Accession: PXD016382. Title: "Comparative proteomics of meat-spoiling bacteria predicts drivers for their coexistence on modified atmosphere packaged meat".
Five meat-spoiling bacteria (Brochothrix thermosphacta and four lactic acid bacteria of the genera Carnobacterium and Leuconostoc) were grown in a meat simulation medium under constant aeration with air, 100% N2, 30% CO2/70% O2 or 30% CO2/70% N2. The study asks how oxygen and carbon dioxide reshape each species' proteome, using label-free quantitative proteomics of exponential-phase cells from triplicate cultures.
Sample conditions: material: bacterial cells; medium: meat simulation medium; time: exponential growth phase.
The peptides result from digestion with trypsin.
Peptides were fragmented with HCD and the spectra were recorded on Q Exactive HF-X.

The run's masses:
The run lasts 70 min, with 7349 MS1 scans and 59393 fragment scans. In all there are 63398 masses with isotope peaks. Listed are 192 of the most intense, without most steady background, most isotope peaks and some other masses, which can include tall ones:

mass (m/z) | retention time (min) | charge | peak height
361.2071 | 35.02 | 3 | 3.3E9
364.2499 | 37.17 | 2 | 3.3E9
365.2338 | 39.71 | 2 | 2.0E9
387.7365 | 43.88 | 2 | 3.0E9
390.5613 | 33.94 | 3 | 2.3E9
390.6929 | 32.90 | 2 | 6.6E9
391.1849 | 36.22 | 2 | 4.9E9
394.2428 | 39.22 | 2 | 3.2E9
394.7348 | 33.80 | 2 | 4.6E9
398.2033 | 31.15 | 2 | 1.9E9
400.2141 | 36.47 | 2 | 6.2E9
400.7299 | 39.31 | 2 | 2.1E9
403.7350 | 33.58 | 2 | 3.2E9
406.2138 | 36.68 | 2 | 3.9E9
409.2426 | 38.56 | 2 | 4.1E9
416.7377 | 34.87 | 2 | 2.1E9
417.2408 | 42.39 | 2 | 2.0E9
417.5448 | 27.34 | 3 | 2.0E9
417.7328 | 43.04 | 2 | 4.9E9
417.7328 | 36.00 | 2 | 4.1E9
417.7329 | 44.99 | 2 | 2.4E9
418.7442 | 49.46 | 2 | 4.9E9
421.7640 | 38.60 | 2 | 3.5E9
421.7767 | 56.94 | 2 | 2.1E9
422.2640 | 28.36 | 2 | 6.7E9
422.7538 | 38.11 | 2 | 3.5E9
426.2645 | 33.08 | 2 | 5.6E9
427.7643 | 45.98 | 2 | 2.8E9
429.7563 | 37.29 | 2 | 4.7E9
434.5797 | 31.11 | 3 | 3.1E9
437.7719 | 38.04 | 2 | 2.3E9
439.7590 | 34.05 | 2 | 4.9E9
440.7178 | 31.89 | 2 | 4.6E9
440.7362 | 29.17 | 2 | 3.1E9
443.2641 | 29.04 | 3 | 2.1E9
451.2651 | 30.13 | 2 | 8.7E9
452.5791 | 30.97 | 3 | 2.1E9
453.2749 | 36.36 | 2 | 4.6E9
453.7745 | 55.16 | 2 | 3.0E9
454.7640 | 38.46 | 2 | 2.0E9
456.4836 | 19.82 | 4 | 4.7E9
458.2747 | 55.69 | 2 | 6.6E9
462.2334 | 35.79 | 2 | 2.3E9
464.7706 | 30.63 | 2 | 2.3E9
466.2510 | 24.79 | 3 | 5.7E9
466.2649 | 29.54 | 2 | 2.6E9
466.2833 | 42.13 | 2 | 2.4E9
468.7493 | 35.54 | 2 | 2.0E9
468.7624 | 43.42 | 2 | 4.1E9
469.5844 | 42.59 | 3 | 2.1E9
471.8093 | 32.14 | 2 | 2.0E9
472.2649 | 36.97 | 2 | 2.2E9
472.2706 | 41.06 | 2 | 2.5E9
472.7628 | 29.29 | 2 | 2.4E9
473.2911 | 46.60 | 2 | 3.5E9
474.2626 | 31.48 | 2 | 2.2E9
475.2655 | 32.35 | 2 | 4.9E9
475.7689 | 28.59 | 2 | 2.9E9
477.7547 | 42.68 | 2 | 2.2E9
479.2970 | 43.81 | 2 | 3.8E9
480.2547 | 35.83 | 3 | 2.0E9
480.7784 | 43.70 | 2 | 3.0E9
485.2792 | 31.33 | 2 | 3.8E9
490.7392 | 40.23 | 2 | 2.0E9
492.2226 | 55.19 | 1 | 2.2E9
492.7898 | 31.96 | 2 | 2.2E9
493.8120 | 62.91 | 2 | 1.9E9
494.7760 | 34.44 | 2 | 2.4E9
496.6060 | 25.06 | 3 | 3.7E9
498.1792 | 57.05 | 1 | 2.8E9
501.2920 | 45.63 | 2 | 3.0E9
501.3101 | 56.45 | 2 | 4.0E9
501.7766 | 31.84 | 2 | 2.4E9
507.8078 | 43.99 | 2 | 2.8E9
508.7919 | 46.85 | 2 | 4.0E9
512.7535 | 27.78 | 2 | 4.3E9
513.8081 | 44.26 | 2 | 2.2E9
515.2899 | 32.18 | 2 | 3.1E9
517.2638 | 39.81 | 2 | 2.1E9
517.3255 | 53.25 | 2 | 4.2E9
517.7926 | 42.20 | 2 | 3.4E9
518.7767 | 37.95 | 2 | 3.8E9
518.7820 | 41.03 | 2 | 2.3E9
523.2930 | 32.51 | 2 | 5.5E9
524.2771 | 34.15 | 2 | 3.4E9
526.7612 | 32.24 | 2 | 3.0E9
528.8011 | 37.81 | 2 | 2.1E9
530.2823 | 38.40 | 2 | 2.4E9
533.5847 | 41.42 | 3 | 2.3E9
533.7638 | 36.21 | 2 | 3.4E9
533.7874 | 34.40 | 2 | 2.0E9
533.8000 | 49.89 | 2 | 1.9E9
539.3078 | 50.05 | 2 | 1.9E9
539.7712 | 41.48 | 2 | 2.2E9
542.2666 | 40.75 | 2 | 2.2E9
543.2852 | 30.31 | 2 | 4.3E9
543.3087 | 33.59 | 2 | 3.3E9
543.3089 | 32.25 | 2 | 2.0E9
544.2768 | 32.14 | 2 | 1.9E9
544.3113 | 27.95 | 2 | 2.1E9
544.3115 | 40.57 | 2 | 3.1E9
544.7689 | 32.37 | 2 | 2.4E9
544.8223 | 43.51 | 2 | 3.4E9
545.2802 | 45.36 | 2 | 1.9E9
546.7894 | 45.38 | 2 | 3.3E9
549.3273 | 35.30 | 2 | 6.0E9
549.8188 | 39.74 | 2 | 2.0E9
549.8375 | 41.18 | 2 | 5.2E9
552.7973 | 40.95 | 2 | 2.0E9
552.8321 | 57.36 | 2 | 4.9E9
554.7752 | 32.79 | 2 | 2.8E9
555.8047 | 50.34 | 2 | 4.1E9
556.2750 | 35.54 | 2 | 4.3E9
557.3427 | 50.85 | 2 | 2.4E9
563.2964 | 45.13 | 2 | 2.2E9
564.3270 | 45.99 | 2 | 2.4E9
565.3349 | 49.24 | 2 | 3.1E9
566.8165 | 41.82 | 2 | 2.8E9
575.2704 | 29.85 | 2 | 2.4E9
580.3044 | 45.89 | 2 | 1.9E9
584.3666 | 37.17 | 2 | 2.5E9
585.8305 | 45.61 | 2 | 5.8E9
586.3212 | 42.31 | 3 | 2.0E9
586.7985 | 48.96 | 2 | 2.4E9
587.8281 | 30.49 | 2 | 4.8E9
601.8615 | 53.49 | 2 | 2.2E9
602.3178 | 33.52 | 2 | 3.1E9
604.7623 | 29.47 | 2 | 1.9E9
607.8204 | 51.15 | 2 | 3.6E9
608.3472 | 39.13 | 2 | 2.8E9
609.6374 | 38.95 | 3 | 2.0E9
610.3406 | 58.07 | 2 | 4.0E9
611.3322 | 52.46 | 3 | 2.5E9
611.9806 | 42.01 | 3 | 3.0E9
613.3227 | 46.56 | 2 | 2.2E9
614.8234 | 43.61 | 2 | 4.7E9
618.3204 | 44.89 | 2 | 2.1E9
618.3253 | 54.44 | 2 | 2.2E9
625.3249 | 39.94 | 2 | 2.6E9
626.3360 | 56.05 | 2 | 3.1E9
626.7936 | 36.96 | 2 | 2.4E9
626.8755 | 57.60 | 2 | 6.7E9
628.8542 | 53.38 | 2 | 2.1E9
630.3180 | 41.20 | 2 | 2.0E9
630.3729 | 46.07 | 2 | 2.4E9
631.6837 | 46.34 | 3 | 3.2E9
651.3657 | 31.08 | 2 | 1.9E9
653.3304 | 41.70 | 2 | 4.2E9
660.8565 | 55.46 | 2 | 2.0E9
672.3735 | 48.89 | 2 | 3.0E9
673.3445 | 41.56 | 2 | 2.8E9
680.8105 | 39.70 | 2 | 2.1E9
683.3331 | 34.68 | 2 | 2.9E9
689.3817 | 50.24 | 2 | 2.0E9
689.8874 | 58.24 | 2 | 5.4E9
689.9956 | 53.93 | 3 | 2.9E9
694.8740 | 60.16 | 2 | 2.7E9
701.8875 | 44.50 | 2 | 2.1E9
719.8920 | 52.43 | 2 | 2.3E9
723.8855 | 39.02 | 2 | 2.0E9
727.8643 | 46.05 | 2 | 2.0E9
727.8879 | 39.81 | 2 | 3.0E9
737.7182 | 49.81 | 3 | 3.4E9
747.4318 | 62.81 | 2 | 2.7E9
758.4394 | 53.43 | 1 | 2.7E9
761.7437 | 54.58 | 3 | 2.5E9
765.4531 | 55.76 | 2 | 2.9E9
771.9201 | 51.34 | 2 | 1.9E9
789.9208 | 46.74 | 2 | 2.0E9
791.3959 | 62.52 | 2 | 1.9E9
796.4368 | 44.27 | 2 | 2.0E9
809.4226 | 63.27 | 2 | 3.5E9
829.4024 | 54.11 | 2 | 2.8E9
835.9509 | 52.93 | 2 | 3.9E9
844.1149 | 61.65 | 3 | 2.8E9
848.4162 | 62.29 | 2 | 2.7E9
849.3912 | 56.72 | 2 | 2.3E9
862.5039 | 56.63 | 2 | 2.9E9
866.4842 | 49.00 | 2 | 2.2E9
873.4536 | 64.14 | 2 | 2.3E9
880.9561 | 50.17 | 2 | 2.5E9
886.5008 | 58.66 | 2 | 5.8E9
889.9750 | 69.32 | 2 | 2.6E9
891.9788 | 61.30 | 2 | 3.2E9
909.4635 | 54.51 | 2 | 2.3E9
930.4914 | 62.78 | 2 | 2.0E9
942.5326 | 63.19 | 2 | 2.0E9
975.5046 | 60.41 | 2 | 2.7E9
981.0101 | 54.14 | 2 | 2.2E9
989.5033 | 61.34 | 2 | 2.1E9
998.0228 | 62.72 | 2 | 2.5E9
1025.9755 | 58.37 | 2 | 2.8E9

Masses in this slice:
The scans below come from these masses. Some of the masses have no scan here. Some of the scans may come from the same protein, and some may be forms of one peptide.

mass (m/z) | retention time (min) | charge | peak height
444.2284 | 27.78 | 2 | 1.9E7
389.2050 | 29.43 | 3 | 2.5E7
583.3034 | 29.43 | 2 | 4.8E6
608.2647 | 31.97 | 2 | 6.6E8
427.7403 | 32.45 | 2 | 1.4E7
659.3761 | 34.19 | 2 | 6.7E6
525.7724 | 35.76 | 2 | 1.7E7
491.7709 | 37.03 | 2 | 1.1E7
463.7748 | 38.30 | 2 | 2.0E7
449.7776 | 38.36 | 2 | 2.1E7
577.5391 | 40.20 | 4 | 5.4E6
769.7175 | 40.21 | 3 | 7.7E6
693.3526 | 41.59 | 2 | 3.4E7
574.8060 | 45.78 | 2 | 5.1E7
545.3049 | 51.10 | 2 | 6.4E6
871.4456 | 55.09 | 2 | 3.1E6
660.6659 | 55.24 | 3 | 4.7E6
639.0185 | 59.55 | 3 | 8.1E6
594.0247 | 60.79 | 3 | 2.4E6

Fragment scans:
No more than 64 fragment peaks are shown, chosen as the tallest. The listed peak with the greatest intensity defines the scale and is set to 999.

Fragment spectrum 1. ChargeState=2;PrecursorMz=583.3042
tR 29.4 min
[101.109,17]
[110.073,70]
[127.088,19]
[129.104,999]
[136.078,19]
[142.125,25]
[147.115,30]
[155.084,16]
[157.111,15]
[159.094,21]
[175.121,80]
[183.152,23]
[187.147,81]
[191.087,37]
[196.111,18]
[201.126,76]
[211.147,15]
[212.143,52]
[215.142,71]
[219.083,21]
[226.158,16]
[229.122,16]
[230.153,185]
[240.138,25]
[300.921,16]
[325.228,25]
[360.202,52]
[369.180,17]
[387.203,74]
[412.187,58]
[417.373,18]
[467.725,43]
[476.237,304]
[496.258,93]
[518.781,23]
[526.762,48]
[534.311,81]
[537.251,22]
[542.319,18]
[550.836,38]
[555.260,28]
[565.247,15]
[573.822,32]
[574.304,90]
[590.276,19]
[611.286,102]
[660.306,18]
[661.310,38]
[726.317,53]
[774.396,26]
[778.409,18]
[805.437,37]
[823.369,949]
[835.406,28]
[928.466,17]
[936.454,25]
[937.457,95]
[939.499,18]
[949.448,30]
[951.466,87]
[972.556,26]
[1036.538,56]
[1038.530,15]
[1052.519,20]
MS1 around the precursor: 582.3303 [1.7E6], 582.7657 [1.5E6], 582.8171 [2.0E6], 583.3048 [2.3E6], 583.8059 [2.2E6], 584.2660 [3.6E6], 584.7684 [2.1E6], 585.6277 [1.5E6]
Call: LTKPDDFSSR (near certain)
Labelled peaks: 175.121 (y1) | 496.258 (y4) | 611.286 (y5) | 726.317 (y6) | 823.369 (y7) | 412.187 (y7++) | 951.466 (y8) | 476.237 (y8++) | 1052.519 (y9) | 526.762 (y9++) | 215.142 (b2) | 157.111 (y1-H2O) | 467.725 (y8-NH3++) | 325.228 (b3-H2O) | 187.147 (a2) | 574.304 (precursor-H2O++) | 212.143 (int. TK-H2O) | 226.158 (int. KP) | 230.153 (int. TK) | 101.109 (immonium K)

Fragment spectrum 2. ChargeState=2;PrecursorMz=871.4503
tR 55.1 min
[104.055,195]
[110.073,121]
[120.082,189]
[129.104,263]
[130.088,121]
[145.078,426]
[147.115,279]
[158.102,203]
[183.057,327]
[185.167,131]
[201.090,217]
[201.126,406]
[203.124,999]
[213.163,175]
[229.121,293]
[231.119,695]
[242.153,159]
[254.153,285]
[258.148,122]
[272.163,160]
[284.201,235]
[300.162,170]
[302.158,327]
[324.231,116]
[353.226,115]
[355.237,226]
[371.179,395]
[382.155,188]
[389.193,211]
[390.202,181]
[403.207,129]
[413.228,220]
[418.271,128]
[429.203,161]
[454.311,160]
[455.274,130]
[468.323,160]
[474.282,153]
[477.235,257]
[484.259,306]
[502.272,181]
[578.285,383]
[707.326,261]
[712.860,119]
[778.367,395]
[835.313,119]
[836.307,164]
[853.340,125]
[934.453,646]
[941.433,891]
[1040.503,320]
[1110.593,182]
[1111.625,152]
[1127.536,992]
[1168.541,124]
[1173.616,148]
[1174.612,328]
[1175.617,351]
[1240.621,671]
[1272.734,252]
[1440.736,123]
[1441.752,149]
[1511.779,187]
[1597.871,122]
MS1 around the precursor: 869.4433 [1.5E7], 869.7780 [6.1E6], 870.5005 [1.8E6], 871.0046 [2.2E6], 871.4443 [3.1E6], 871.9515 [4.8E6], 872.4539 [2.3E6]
Call: MVASLLSVYAETSNEK (near certain)
Labelled peaks: 147.115 (y1) | 390.202 (y3) | 477.235 (y4) | 578.285 (y5) | 707.326 (y6) | 778.367 (y7) | 941.433 (y8) | 1040.503 (y9) | 1127.536 (y10) | 1240.621 (y11) | 1440.736 (y13) | 1511.779 (y14) | 231.119 (b2) | 302.158 (b3) | 389.193 (b4) | 502.272 (b5) | 129.104 (y1-H2O) | 130.088 (y1-NH3) | 258.148 (y2-H2O) | 371.179 (b4-H2O) | 203.124 (a2) | 474.282 (a5) | 201.090 (int. AE) | 201.126 (int. SL) | 254.153 (int. ASL-H2O) | 272.163 (int. ASL) | 104.055 (immonium M) | 1441.752 (y13 isotope)

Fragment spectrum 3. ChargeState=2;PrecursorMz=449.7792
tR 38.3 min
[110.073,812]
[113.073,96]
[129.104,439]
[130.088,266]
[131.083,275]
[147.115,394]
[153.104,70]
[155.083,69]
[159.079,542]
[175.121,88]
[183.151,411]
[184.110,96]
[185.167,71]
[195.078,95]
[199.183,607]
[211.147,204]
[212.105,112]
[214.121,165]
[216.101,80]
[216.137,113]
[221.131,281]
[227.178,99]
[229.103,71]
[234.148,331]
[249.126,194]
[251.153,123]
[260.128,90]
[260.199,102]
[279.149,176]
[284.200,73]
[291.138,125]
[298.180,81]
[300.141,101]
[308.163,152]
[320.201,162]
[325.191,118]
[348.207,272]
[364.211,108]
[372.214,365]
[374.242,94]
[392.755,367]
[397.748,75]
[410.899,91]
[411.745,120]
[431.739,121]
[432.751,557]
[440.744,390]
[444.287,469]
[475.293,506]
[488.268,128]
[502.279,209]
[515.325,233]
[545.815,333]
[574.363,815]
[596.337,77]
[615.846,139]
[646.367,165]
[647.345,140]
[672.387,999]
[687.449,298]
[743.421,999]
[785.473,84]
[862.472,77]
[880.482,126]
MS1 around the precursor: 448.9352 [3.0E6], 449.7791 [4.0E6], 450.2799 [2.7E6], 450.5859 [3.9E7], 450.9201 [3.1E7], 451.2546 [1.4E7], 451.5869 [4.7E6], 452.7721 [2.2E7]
Call: NPLVTNLK (near certain)
Labelled peaks: 147.115 (y1) | 260.199 (y2) | 374.242 (y3) | 475.293 (y4) | 574.363 (y5) | 687.449 (y6) | 392.755 (y7++) | 212.105 (b2) | 325.191 (b3) | 129.104 (y1-H2O) | 130.088 (y1-NH3) | 195.078 (b2-NH3) | 308.163 (b3-NH3) | 184.110 (a2)
Likely interfering peptide: TGTPIHPMAPLSK (3+, m/z 450.59): 159.079 (b2) | 234.148 (y2) | 260.128 (b3) | 444.287 (y4) | 515.325 (y5) | 646.367 (y6) | 743.421 (y7) | 880.482 (y8)

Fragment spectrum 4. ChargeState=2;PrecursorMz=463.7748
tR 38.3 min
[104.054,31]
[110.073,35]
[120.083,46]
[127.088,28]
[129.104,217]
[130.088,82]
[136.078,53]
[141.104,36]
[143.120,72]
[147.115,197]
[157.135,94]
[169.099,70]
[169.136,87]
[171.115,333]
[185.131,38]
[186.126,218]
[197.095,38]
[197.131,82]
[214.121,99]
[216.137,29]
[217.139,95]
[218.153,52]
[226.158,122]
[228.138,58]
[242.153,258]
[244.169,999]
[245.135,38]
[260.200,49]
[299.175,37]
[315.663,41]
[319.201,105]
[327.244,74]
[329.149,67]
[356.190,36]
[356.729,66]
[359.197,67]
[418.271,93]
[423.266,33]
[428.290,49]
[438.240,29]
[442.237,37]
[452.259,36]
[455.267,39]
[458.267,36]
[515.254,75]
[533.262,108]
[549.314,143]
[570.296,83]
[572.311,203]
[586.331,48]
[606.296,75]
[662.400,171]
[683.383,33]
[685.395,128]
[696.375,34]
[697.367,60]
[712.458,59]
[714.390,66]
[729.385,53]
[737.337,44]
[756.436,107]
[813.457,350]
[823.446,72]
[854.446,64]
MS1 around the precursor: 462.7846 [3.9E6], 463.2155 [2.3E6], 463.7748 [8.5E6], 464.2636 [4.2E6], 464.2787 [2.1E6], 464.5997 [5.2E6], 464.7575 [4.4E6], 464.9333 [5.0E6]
Call: LGAINVDPK (near certain)
Labelled peaks: 147.115 (y1) | 244.169 (y2) | 359.197 (y3) | 458.267 (y4) | 572.311 (y5) | 685.395 (y6) | 756.436 (y7) | 813.457 (y8) | 171.115 (b2) | 242.153 (b3) | 683.383 (b7) | 129.104 (y1-H2O) | 130.088 (y1-NH3) | 226.158 (y2-H2O) | 452.259 (b5-NH3) | 143.120 (a2) | 455.267 (precursor-NH3++) | 157.135 (int. AI-CO) | 185.131 (int. AI) | 186.126 (int. NV-CO) | 214.121 (int. NV) | 228.138 (int. IN) | 299.175 (int. AIN) | 329.149 (int. NVD) | 442.237 (int. INVD)
Likely interfering peptide: SKSETPVIMVTAK (3+, m/z 464.26): 216.137 (b2) | 218.153 (y2) | 319.201 (y3) | 418.271 (y4) | 533.262 (b5) | 549.314 (y5) | 662.400 (y6) | 729.385 (b7)

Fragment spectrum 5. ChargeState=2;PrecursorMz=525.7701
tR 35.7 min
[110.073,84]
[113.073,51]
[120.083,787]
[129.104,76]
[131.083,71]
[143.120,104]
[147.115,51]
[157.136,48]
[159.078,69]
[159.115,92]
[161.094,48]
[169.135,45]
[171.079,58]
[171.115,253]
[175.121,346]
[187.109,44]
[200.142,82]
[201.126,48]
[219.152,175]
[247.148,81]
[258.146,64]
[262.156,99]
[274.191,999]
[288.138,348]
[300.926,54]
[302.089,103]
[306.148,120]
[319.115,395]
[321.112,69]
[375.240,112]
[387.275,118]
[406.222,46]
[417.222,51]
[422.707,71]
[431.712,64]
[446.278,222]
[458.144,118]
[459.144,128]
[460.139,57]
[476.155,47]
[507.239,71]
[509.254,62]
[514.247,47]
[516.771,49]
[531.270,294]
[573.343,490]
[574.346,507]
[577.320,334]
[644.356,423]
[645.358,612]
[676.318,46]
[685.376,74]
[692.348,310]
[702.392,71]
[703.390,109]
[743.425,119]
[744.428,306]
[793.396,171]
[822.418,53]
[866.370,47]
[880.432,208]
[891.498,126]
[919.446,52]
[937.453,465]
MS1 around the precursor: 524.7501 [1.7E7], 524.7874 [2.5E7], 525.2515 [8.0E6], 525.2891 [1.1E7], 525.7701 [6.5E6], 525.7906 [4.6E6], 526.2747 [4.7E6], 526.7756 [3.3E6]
Call: LGSTDMAISR (very likely)
Labelled peaks: 175.121 (y1) | 262.156 (y2) | 375.240 (y3) | 446.278 (y4) | 577.320 (y5) | 692.348 (y6) | 793.396 (y7) | 880.432 (y8) | 937.453 (y9) | 171.115 (b2) | 258.146 (b3) | 431.712 (y8-H2O++) | 919.446 (y9-H2O) | 143.120 (a2) | 516.771 (precursor-H2O++)
Likely interfering peptide: GTFVINQNR (2+, m/z 524.79): 159.078 (b2) | 306.148 (b3) | 531.270 (y4) | 644.356 (y5) | 743.425 (y6)

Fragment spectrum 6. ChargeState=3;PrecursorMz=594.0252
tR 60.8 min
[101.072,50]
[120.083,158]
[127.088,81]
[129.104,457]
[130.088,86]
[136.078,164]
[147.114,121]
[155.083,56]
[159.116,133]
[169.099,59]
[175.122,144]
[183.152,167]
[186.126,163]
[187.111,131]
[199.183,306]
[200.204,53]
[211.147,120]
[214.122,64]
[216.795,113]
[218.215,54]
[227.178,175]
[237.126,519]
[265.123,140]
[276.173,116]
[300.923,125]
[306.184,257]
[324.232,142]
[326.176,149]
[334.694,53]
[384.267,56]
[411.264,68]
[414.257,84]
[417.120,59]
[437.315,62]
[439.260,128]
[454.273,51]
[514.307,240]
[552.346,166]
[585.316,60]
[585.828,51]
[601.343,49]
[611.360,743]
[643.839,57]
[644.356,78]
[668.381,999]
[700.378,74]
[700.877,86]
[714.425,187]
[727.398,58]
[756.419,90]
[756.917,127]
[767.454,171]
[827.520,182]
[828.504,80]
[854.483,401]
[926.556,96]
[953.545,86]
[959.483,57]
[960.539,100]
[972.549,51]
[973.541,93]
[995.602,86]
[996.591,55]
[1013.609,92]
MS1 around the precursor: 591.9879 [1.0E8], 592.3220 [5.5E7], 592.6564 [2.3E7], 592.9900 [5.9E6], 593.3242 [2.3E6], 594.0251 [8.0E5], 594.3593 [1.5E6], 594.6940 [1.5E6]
Call: FKPLDILVSVGPPLER (near certain)
Labelled peaks: 175.122 (y1) | 514.307 (y4) | 611.360 (y5) | 306.184 (y5++) | 668.381 (y6) | 334.694 (y6++) | 767.454 (y7) | 854.483 (y8) | 953.545 (y9) | 276.173 (b2) | 601.343 (b5) | 714.425 (b6) | 827.520 (b7) | 414.257 (b7++) | 1013.609 (b9) | 326.176 (y6-NH3++) | 995.602 (b9-H2O) | 996.591 (b9-NH3) | 127.088 (int. GP-CO) | 155.083 (int. GP) | 159.116 (int. VS-CO) | 169.099 (int. VS-H2O) | 183.152 (int. PL-CO) | 187.111 (int. VS) | 199.183 (int. IL-CO) | 211.147 (int. PL) | 227.178 (int. IL) | 439.260 (int. PLDI) | 454.273 (int. KPLD) | 552.346 (int. PLDIL) | 120.083 (immonium F)

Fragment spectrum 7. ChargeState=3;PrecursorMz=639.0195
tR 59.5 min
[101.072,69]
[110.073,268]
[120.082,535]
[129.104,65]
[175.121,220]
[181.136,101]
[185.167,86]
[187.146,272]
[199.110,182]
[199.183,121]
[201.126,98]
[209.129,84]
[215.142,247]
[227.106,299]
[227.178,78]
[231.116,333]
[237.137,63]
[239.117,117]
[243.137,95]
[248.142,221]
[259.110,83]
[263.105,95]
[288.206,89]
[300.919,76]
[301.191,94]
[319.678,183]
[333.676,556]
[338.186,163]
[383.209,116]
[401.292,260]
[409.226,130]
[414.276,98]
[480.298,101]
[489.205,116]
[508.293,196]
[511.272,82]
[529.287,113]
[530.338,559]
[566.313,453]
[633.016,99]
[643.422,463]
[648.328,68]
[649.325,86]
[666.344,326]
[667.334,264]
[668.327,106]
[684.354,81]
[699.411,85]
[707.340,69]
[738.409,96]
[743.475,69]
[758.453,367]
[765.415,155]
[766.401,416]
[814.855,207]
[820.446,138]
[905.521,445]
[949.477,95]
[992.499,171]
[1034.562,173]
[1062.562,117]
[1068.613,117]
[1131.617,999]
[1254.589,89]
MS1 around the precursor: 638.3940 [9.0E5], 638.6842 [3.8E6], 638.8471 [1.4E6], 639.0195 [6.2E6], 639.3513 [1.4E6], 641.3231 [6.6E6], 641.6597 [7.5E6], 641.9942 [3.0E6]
Call: QFGLTHVPEFDIELIR picked at isotope +1 (near certain)
Labelled peaks: 175.121 (y1) | 288.206 (y2) | 401.292 (y3) | 530.338 (y4) | 643.422 (y5) | 758.453 (y6) | 905.521 (y7) | 1034.562 (y8) | 1131.617 (y9) | 566.313 (y9++) | 684.354 (b6) | 259.110 (b2-NH3) | 529.287 (b5-H2O) | 666.344 (b6-H2O) | 667.334 (b6-NH3) | 333.676 (b6-H2O++) | 765.415 (b7-H2O) | 766.401 (b7-NH3) | 383.209 (b7-H2O++) | 992.499 (b9-NH3) | 1254.589 (b11-NH3) | 101.072 (a1) | 248.142 (a2) | 187.146 (int. LT-CO) | 199.110 (int. PE-CO) | 199.183 (int. LI-CO) | 215.142 (int. LT) | 227.106 (int. PE) | 227.178 (int. LI) | 237.137 (int. HV) | 239.117 (int. TH) | 243.137 (int. IE) | 263.105 (int. FD) | 338.186 (int. THV) | 409.226 (int. GLTH) | 489.205 (int. PEFD) | 110.073 (immonium H) | 120.082 (immonium F)

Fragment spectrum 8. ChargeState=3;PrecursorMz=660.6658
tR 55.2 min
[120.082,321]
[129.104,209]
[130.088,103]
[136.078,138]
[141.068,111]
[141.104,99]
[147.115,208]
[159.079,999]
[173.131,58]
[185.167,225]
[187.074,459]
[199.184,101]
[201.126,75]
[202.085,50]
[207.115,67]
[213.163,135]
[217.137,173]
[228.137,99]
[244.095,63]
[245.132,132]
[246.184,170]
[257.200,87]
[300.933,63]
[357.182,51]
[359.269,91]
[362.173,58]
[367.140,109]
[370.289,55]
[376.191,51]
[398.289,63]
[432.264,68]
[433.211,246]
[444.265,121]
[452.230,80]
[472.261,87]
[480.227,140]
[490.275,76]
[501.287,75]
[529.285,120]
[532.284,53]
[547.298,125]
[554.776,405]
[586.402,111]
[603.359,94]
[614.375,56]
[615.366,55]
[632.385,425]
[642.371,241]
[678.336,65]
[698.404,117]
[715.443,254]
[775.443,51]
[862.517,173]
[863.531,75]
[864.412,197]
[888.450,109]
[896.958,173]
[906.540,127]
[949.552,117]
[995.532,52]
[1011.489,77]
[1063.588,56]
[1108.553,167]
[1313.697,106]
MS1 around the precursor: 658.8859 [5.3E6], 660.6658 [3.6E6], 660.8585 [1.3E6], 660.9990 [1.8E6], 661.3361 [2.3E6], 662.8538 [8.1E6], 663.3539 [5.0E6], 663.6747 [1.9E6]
Call: DAGN(+0.98)GHISYNSFENLIVK picked at isotope +1 (very likely)
Labelled peaks: 147.115 (y1) | 246.184 (y2) | 359.269 (y3) | 586.402 (y5) | 715.443 (y6) | 862.517 (y7) | 949.552 (y8) | 1063.588 (y9) | 1313.697 (y11) | 896.958 (y16++) | 187.074 (b2) | 244.095 (b3) | 129.104 (y1-H2O) | 130.088 (y1-NH3) | 888.450 (y16-NH3++) | 159.079 (a2) | 173.131 (int. IS-CO) | 185.167 (int. IV-CO) | 201.126 (int. IS) | 202.085 (int. NS) | 213.163 (int. IV) | 228.137 (int. NL) | 357.182 (int. ENL) | 367.140 (int. GN(+0.98)GH) | 120.082 (immonium F) | 136.078 (immonium Y)

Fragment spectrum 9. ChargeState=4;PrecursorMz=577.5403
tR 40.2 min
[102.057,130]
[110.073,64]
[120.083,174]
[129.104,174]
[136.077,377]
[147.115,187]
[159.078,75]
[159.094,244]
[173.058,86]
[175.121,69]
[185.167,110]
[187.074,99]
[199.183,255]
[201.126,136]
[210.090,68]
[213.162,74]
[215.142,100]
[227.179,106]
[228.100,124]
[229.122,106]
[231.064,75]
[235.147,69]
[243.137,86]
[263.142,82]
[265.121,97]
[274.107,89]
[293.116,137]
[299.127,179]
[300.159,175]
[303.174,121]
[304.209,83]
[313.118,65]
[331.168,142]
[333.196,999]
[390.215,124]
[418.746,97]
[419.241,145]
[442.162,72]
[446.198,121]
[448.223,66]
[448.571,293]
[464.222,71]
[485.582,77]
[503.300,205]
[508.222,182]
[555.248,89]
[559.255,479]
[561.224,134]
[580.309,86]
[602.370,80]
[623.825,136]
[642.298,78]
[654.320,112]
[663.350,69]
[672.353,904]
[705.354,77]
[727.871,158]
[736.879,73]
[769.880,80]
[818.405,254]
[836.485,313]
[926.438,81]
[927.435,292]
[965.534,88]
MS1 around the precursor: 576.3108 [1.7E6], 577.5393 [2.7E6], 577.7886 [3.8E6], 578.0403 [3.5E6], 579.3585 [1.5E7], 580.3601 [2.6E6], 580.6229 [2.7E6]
Call: DGTGELVYEPSGHEPHVIAGSR (near certain)
Labelled peaks: 175.121 (y1) | 390.215 (y4) | 503.300 (y5) | 602.370 (y6) | 836.485 (y8) | 418.746 (y8++) | 965.534 (y9) | 580.309 (y11++) | 623.825 (y12++) | 672.353 (y13++) | 448.571 (y13+++) | 736.879 (y14++) | 818.405 (y15++) | 173.058 (b2) | 274.107 (b3) | 663.350 (y13-H2O++) | 727.871 (y14-H2O++) | 313.118 (b4-H2O) | 442.162 (b5-H2O) | 555.248 (b6-H2O) | 654.320 (b7-H2O) | 300.159 (int. GEL) | 508.222 (int. PSGHE) | 102.057 (immonium E) | 110.073 (immonium H) | 136.077 (immonium Y)

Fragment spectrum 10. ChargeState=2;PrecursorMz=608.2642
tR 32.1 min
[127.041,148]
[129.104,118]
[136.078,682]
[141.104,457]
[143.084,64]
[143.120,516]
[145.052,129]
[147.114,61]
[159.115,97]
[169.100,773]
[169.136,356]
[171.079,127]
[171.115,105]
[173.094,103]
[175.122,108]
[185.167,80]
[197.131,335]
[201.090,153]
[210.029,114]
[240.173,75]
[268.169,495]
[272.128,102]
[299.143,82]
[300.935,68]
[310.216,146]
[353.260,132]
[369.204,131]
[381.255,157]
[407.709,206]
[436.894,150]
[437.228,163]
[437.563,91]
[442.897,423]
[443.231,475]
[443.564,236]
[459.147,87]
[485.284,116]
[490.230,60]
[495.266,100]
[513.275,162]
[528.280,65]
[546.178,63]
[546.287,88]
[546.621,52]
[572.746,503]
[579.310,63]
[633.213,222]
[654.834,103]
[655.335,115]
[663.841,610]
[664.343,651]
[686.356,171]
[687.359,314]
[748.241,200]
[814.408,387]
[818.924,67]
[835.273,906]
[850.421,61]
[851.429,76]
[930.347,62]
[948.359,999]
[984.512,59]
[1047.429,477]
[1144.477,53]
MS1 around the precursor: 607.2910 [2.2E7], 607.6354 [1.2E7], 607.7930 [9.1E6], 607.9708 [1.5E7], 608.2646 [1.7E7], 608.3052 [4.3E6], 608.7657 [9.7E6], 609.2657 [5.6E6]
Call: unassigned

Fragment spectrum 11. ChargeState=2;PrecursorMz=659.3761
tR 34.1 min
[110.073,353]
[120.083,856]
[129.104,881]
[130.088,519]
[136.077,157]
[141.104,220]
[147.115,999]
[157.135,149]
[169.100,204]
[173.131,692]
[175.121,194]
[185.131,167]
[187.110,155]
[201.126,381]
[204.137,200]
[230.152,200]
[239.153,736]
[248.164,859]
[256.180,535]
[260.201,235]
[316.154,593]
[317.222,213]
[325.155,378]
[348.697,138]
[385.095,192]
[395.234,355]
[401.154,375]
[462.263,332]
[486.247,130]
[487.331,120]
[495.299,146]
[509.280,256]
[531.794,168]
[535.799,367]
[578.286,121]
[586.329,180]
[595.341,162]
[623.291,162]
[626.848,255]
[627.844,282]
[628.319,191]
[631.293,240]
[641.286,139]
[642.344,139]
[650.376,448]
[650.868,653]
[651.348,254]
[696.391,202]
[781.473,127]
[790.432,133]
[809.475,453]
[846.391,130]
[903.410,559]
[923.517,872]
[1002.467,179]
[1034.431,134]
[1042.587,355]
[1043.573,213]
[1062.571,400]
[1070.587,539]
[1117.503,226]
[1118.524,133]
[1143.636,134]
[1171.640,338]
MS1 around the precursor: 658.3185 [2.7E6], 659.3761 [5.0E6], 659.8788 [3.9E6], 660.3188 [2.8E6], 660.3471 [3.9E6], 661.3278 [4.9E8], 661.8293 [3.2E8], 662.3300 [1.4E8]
Call: VRPNQTLNFTK (near certain)
Labelled peaks: 147.115 (y1) | 248.164 (y2) | 395.234 (y3) | 509.280 (y4) | 1062.571 (y9) | 531.794 (y9++) | 256.180 (b2) | 595.341 (b5) | 696.391 (b6) | 348.697 (b6++) | 809.475 (b7) | 923.517 (b8) | 462.263 (b8++) | 1070.587 (b9) | 535.799 (b9++) | 1171.640 (b10) | 586.329 (b10++) | 129.104 (y1-H2O) | 130.088 (y1-NH3) | 230.152 (y2-H2O) | 239.153 (b2-NH3) | 1042.587 (a9) | 1143.636 (a10) | 650.376 (precursor-H2O++) | 650.868 (precursor-NH3++) | 120.083 (immonium F)

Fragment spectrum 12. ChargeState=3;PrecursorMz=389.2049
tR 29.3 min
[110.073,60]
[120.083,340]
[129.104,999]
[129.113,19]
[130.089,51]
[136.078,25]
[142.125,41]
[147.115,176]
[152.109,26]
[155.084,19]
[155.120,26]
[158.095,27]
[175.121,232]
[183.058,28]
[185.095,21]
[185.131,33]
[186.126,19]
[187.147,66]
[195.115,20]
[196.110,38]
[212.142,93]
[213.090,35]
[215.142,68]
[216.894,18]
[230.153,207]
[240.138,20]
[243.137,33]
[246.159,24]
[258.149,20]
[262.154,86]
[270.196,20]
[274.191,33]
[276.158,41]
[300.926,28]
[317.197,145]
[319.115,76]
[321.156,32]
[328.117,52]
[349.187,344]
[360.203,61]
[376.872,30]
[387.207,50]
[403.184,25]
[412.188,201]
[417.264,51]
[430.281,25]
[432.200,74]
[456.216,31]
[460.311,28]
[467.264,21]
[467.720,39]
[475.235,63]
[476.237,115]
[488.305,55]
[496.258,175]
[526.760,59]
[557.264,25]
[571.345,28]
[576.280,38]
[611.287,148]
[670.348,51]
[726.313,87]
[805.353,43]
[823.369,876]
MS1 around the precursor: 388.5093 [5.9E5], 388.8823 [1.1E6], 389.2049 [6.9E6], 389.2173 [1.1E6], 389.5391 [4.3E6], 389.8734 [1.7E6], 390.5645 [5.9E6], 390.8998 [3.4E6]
The same neutral mass as scan 1, at another charge and at about the same time. The peaks in common include that scan's y1, y4, y5, y6, y7, y7++, y8++ and y9++.
Call: LTKPDDFSSR (near certain)
Labelled peaks: 175.121 (y1) | 262.154 (y2) | 349.187 (y3) | 496.258 (y4) | 611.287 (y5) | 726.313 (y6) | 823.369 (y7) | 412.188 (y7++) | 476.237 (y8++) | 526.760 (y9++) | 215.142 (b2) | 670.348 (b6) | 158.095 (y1-NH3) | 805.353 (y7-H2O) | 403.184 (y7-H2O++) | 467.720 (y8-NH3++) | 187.147 (a2) | 185.095 (int. PD-CO) | 212.142 (int. TK-H2O) | 213.090 (int. PD) | 230.153 (int. TK) | 328.117 (int. PDD) | 456.216 (int. KPDD) | 120.083 (immonium F)

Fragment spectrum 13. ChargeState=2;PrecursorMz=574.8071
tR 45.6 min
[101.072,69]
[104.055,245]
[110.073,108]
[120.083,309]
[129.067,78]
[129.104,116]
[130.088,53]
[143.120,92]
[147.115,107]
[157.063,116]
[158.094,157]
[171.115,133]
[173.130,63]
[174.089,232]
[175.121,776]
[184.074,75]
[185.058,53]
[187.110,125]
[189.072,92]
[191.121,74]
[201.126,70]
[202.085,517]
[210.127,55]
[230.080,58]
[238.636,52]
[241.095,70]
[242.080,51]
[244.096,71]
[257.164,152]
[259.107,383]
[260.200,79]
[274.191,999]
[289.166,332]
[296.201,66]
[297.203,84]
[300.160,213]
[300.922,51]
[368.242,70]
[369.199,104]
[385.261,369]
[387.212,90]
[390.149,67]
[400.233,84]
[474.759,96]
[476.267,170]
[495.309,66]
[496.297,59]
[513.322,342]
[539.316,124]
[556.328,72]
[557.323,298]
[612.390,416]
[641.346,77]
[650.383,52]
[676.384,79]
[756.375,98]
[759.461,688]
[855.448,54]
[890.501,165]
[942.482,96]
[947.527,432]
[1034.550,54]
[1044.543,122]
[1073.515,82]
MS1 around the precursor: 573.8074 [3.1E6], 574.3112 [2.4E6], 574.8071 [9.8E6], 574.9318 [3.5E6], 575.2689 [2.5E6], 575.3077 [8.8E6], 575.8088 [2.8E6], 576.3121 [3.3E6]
Call: NSGMFVQPLR (near certain)
Labelled peaks: 175.121 (y1) | 385.261 (y3) | 513.322 (y4) | 612.390 (y5) | 759.461 (y6) | 890.501 (y7) | 947.527 (y8) | 1034.550 (y9) | 202.085 (b2) | 259.107 (b3) | 390.149 (b4) | 158.094 (y1-NH3) | 495.309 (y4-H2O) | 496.297 (y4-NH3) | 184.074 (b2-H2O) | 185.058 (b2-NH3) | 241.095 (b3-H2O) | 242.080 (b3-NH3) | 174.089 (a2) | 101.072 (immonium Q) | 104.055 (immonium M) | 120.083 (immonium F)
Likely interfering peptide: MGADFQMSVDSIHER (3+, m/z 574.93): 189.072 (b2) | 641.346 (y5) | 756.375 (y6) | 855.448 (y7) | 942.482 (y8) | 1073.515 (y9)

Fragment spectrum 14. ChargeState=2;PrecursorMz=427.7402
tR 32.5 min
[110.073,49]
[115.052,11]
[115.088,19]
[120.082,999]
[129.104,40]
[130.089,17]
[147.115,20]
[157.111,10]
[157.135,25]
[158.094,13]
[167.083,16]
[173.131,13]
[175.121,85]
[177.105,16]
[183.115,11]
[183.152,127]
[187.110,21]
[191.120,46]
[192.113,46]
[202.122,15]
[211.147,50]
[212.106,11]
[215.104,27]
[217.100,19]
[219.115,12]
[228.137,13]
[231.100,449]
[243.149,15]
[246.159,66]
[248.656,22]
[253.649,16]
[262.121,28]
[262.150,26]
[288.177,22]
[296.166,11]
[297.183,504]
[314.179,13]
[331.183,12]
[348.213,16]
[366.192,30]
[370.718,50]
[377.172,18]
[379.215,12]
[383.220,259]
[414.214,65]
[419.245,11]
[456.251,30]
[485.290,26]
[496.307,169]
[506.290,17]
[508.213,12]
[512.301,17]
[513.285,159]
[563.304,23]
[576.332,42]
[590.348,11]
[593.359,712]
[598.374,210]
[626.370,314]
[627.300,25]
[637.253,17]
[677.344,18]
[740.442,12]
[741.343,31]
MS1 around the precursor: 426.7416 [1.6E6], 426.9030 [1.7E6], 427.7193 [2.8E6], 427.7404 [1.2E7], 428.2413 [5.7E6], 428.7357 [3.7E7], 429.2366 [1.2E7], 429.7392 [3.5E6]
Call: GGFPLHAR (near certain)
Labelled peaks: 175.121 (y1) | 246.159 (y2) | 383.220 (y3) | 496.307 (y4) | 248.656 (y4++) | 593.359 (y5) | 297.183 (y5++) | 370.718 (y6++) | 115.052 (b2) | 262.121 (b3) | 157.111 (y1-H2O) | 158.094 (y1-NH3) | 366.192 (y3-NH3) | 576.332 (y5-NH3) | 183.152 (int. PL-CO) | 211.147 (int. PL) | 419.245 (int. PLHA) | 110.073 (immonium H) | 120.082 (immonium F)

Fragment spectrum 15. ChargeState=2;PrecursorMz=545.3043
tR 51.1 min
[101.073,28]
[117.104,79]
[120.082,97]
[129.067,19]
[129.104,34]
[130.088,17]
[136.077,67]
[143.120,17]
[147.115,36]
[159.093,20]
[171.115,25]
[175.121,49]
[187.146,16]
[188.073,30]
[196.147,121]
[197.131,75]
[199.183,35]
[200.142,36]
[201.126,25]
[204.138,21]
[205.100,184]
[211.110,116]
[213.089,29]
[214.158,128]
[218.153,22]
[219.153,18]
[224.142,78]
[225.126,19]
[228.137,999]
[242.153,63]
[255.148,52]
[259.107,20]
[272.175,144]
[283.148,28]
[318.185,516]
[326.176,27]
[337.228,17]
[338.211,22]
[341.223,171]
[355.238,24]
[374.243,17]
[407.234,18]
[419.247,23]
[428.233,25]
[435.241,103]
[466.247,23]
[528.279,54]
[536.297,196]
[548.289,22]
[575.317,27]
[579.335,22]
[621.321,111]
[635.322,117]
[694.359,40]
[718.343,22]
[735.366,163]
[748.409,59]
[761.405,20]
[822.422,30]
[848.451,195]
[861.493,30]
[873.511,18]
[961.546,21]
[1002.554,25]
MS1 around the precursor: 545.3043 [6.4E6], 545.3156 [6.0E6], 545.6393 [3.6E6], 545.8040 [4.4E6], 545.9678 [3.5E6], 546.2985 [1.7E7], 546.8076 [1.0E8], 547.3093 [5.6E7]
Call: QLLNWYPR (near certain)
Labelled peaks: 175.121 (y1) | 272.175 (y2) | 435.241 (y3) | 621.321 (y4) | 735.366 (y5) | 848.451 (y6) | 961.546 (y7) | 242.153 (b2) | 355.238 (b3) | 255.148 (y2-NH3) | 718.343 (y5-NH3) | 224.142 (b2-H2O) | 225.126 (b2-NH3) | 337.228 (b3-H2O) | 338.211 (b3-NH3) | 101.073 (a1) | 214.158 (a2) | 536.297 (precursor-H2O++) | 341.223 (int. LLN) | 136.077 (immonium Y) | 159.093 (immonium W)

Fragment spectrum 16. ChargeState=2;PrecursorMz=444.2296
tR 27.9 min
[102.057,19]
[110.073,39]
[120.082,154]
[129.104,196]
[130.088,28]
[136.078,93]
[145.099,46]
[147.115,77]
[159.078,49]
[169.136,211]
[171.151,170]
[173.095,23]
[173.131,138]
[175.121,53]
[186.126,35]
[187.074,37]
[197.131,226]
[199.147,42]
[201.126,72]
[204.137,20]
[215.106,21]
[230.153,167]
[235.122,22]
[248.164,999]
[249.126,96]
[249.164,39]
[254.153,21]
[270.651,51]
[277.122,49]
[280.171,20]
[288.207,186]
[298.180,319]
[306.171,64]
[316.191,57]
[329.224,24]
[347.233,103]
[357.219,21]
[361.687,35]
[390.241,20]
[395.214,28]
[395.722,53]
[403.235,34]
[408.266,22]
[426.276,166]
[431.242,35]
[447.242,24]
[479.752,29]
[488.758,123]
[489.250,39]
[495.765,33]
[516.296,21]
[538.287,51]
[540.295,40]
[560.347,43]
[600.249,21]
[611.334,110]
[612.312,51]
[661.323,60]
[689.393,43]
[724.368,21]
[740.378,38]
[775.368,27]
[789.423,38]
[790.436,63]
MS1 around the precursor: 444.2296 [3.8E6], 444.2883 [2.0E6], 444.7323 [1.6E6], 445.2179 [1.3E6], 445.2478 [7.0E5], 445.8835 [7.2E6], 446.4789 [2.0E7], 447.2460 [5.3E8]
Call: FEAHDIR (near certain)
Labelled peaks: 175.121 (y1) | 288.207 (y2) | 403.235 (y3) | 540.295 (y4) | 270.651 (y4++) | 611.334 (y5) | 306.171 (y5++) | 740.378 (y6) | 277.122 (b2) | 600.249 (b5) | 361.687 (y6-H2O++) | 249.126 (a2) | 102.057 (immonium E) | 110.073 (immonium H) | 120.082 (immonium F)

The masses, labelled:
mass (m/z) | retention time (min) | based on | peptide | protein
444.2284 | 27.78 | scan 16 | FEAHDIR | Nitrogen regulatory protein P-II (A0ABM9V5N9)
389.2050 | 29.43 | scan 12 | LTKPDDFSSR | Nitrogen regulatory protein P-II (A0ABM9V5N9)
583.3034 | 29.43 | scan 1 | LTKPDDFSSR | Nitrogen regulatory protein P-II (A0ABM9V5N9)
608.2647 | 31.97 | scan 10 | unlabelled | -
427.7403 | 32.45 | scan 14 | GGFPLHAR | Nitrogen regulatory protein P-II (A0ABM9V5N9)
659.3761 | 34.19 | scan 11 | VRPNQTLNFTK | Nitrogen regulatory protein P-II (A0ABM9V5N9)
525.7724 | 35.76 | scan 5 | LGSTDMAISR | Nitrogen regulatory protein P-II (A0ABM9V5N9)
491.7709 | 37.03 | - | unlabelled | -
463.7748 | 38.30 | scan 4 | LGAINVDPK | Nitrogen regulatory protein P-II (A0ABM9V5N9)
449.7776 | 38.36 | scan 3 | NPLVTNLK | Nitrogen regulatory protein P-II (A0ABM9V5N9)
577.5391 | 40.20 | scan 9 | DGTGELVYEPSGHEPHVIAGSR | Nitrogen regulatory protein P-II (A0ABM9V5N9)
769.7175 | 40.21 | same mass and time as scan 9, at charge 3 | DGTGELVYEPSGHEPHVIAGSR | Nitrogen regulatory protein P-II (A0ABM9V5N9)
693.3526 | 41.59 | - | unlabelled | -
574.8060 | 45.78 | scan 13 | NSGMFVQPLR | Nitrogen regulatory protein P-II (A0ABM9V5N9)
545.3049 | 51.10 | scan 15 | QLLNWYPR | Oxidoreductase (Putative)( EC:1.-) (A0ABM9V021)
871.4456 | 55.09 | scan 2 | MVASLLSVYAETSNEK | Oxidoreductase (Putative)( EC:1.-) (A0ABM9V021)
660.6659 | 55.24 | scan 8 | DAGN(+0.98)GHISYNSFENLIVK picked at isotope +1 | Nitrogen regulatory protein P-II (A0ABM9V5N9)
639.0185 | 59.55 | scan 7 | QFGLTHVPEFDIELIR picked at isotope +1 | Nitrogen regulatory protein P-II (A0ABM9V5N9)
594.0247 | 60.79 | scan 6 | FKPLDILVSVGPPLER | Nitrogen regulatory protein P-II (A0ABM9V5N9)

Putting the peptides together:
- Scans 1, 3, 4, 5, 6, 7, 8, 9, 11, 12, 13, 14 and 16: 12 peptides of Nitrogen regulatory protein P-II (C122C_0011, A0ABM9V5N9). These scans cover residues 112-121, 139-149, 253-282, 308-325, 367-382, 453-468, 497-503, 517-544 and 554-562 of its 618 residues.
- Scans 2 and 15: 2 peptides of Oxidoreductase (Putative)( EC:1.-) (C122C_1117, A0ABM9V021). These scans cover residues 11-26 and 29-36 of its 59 residues.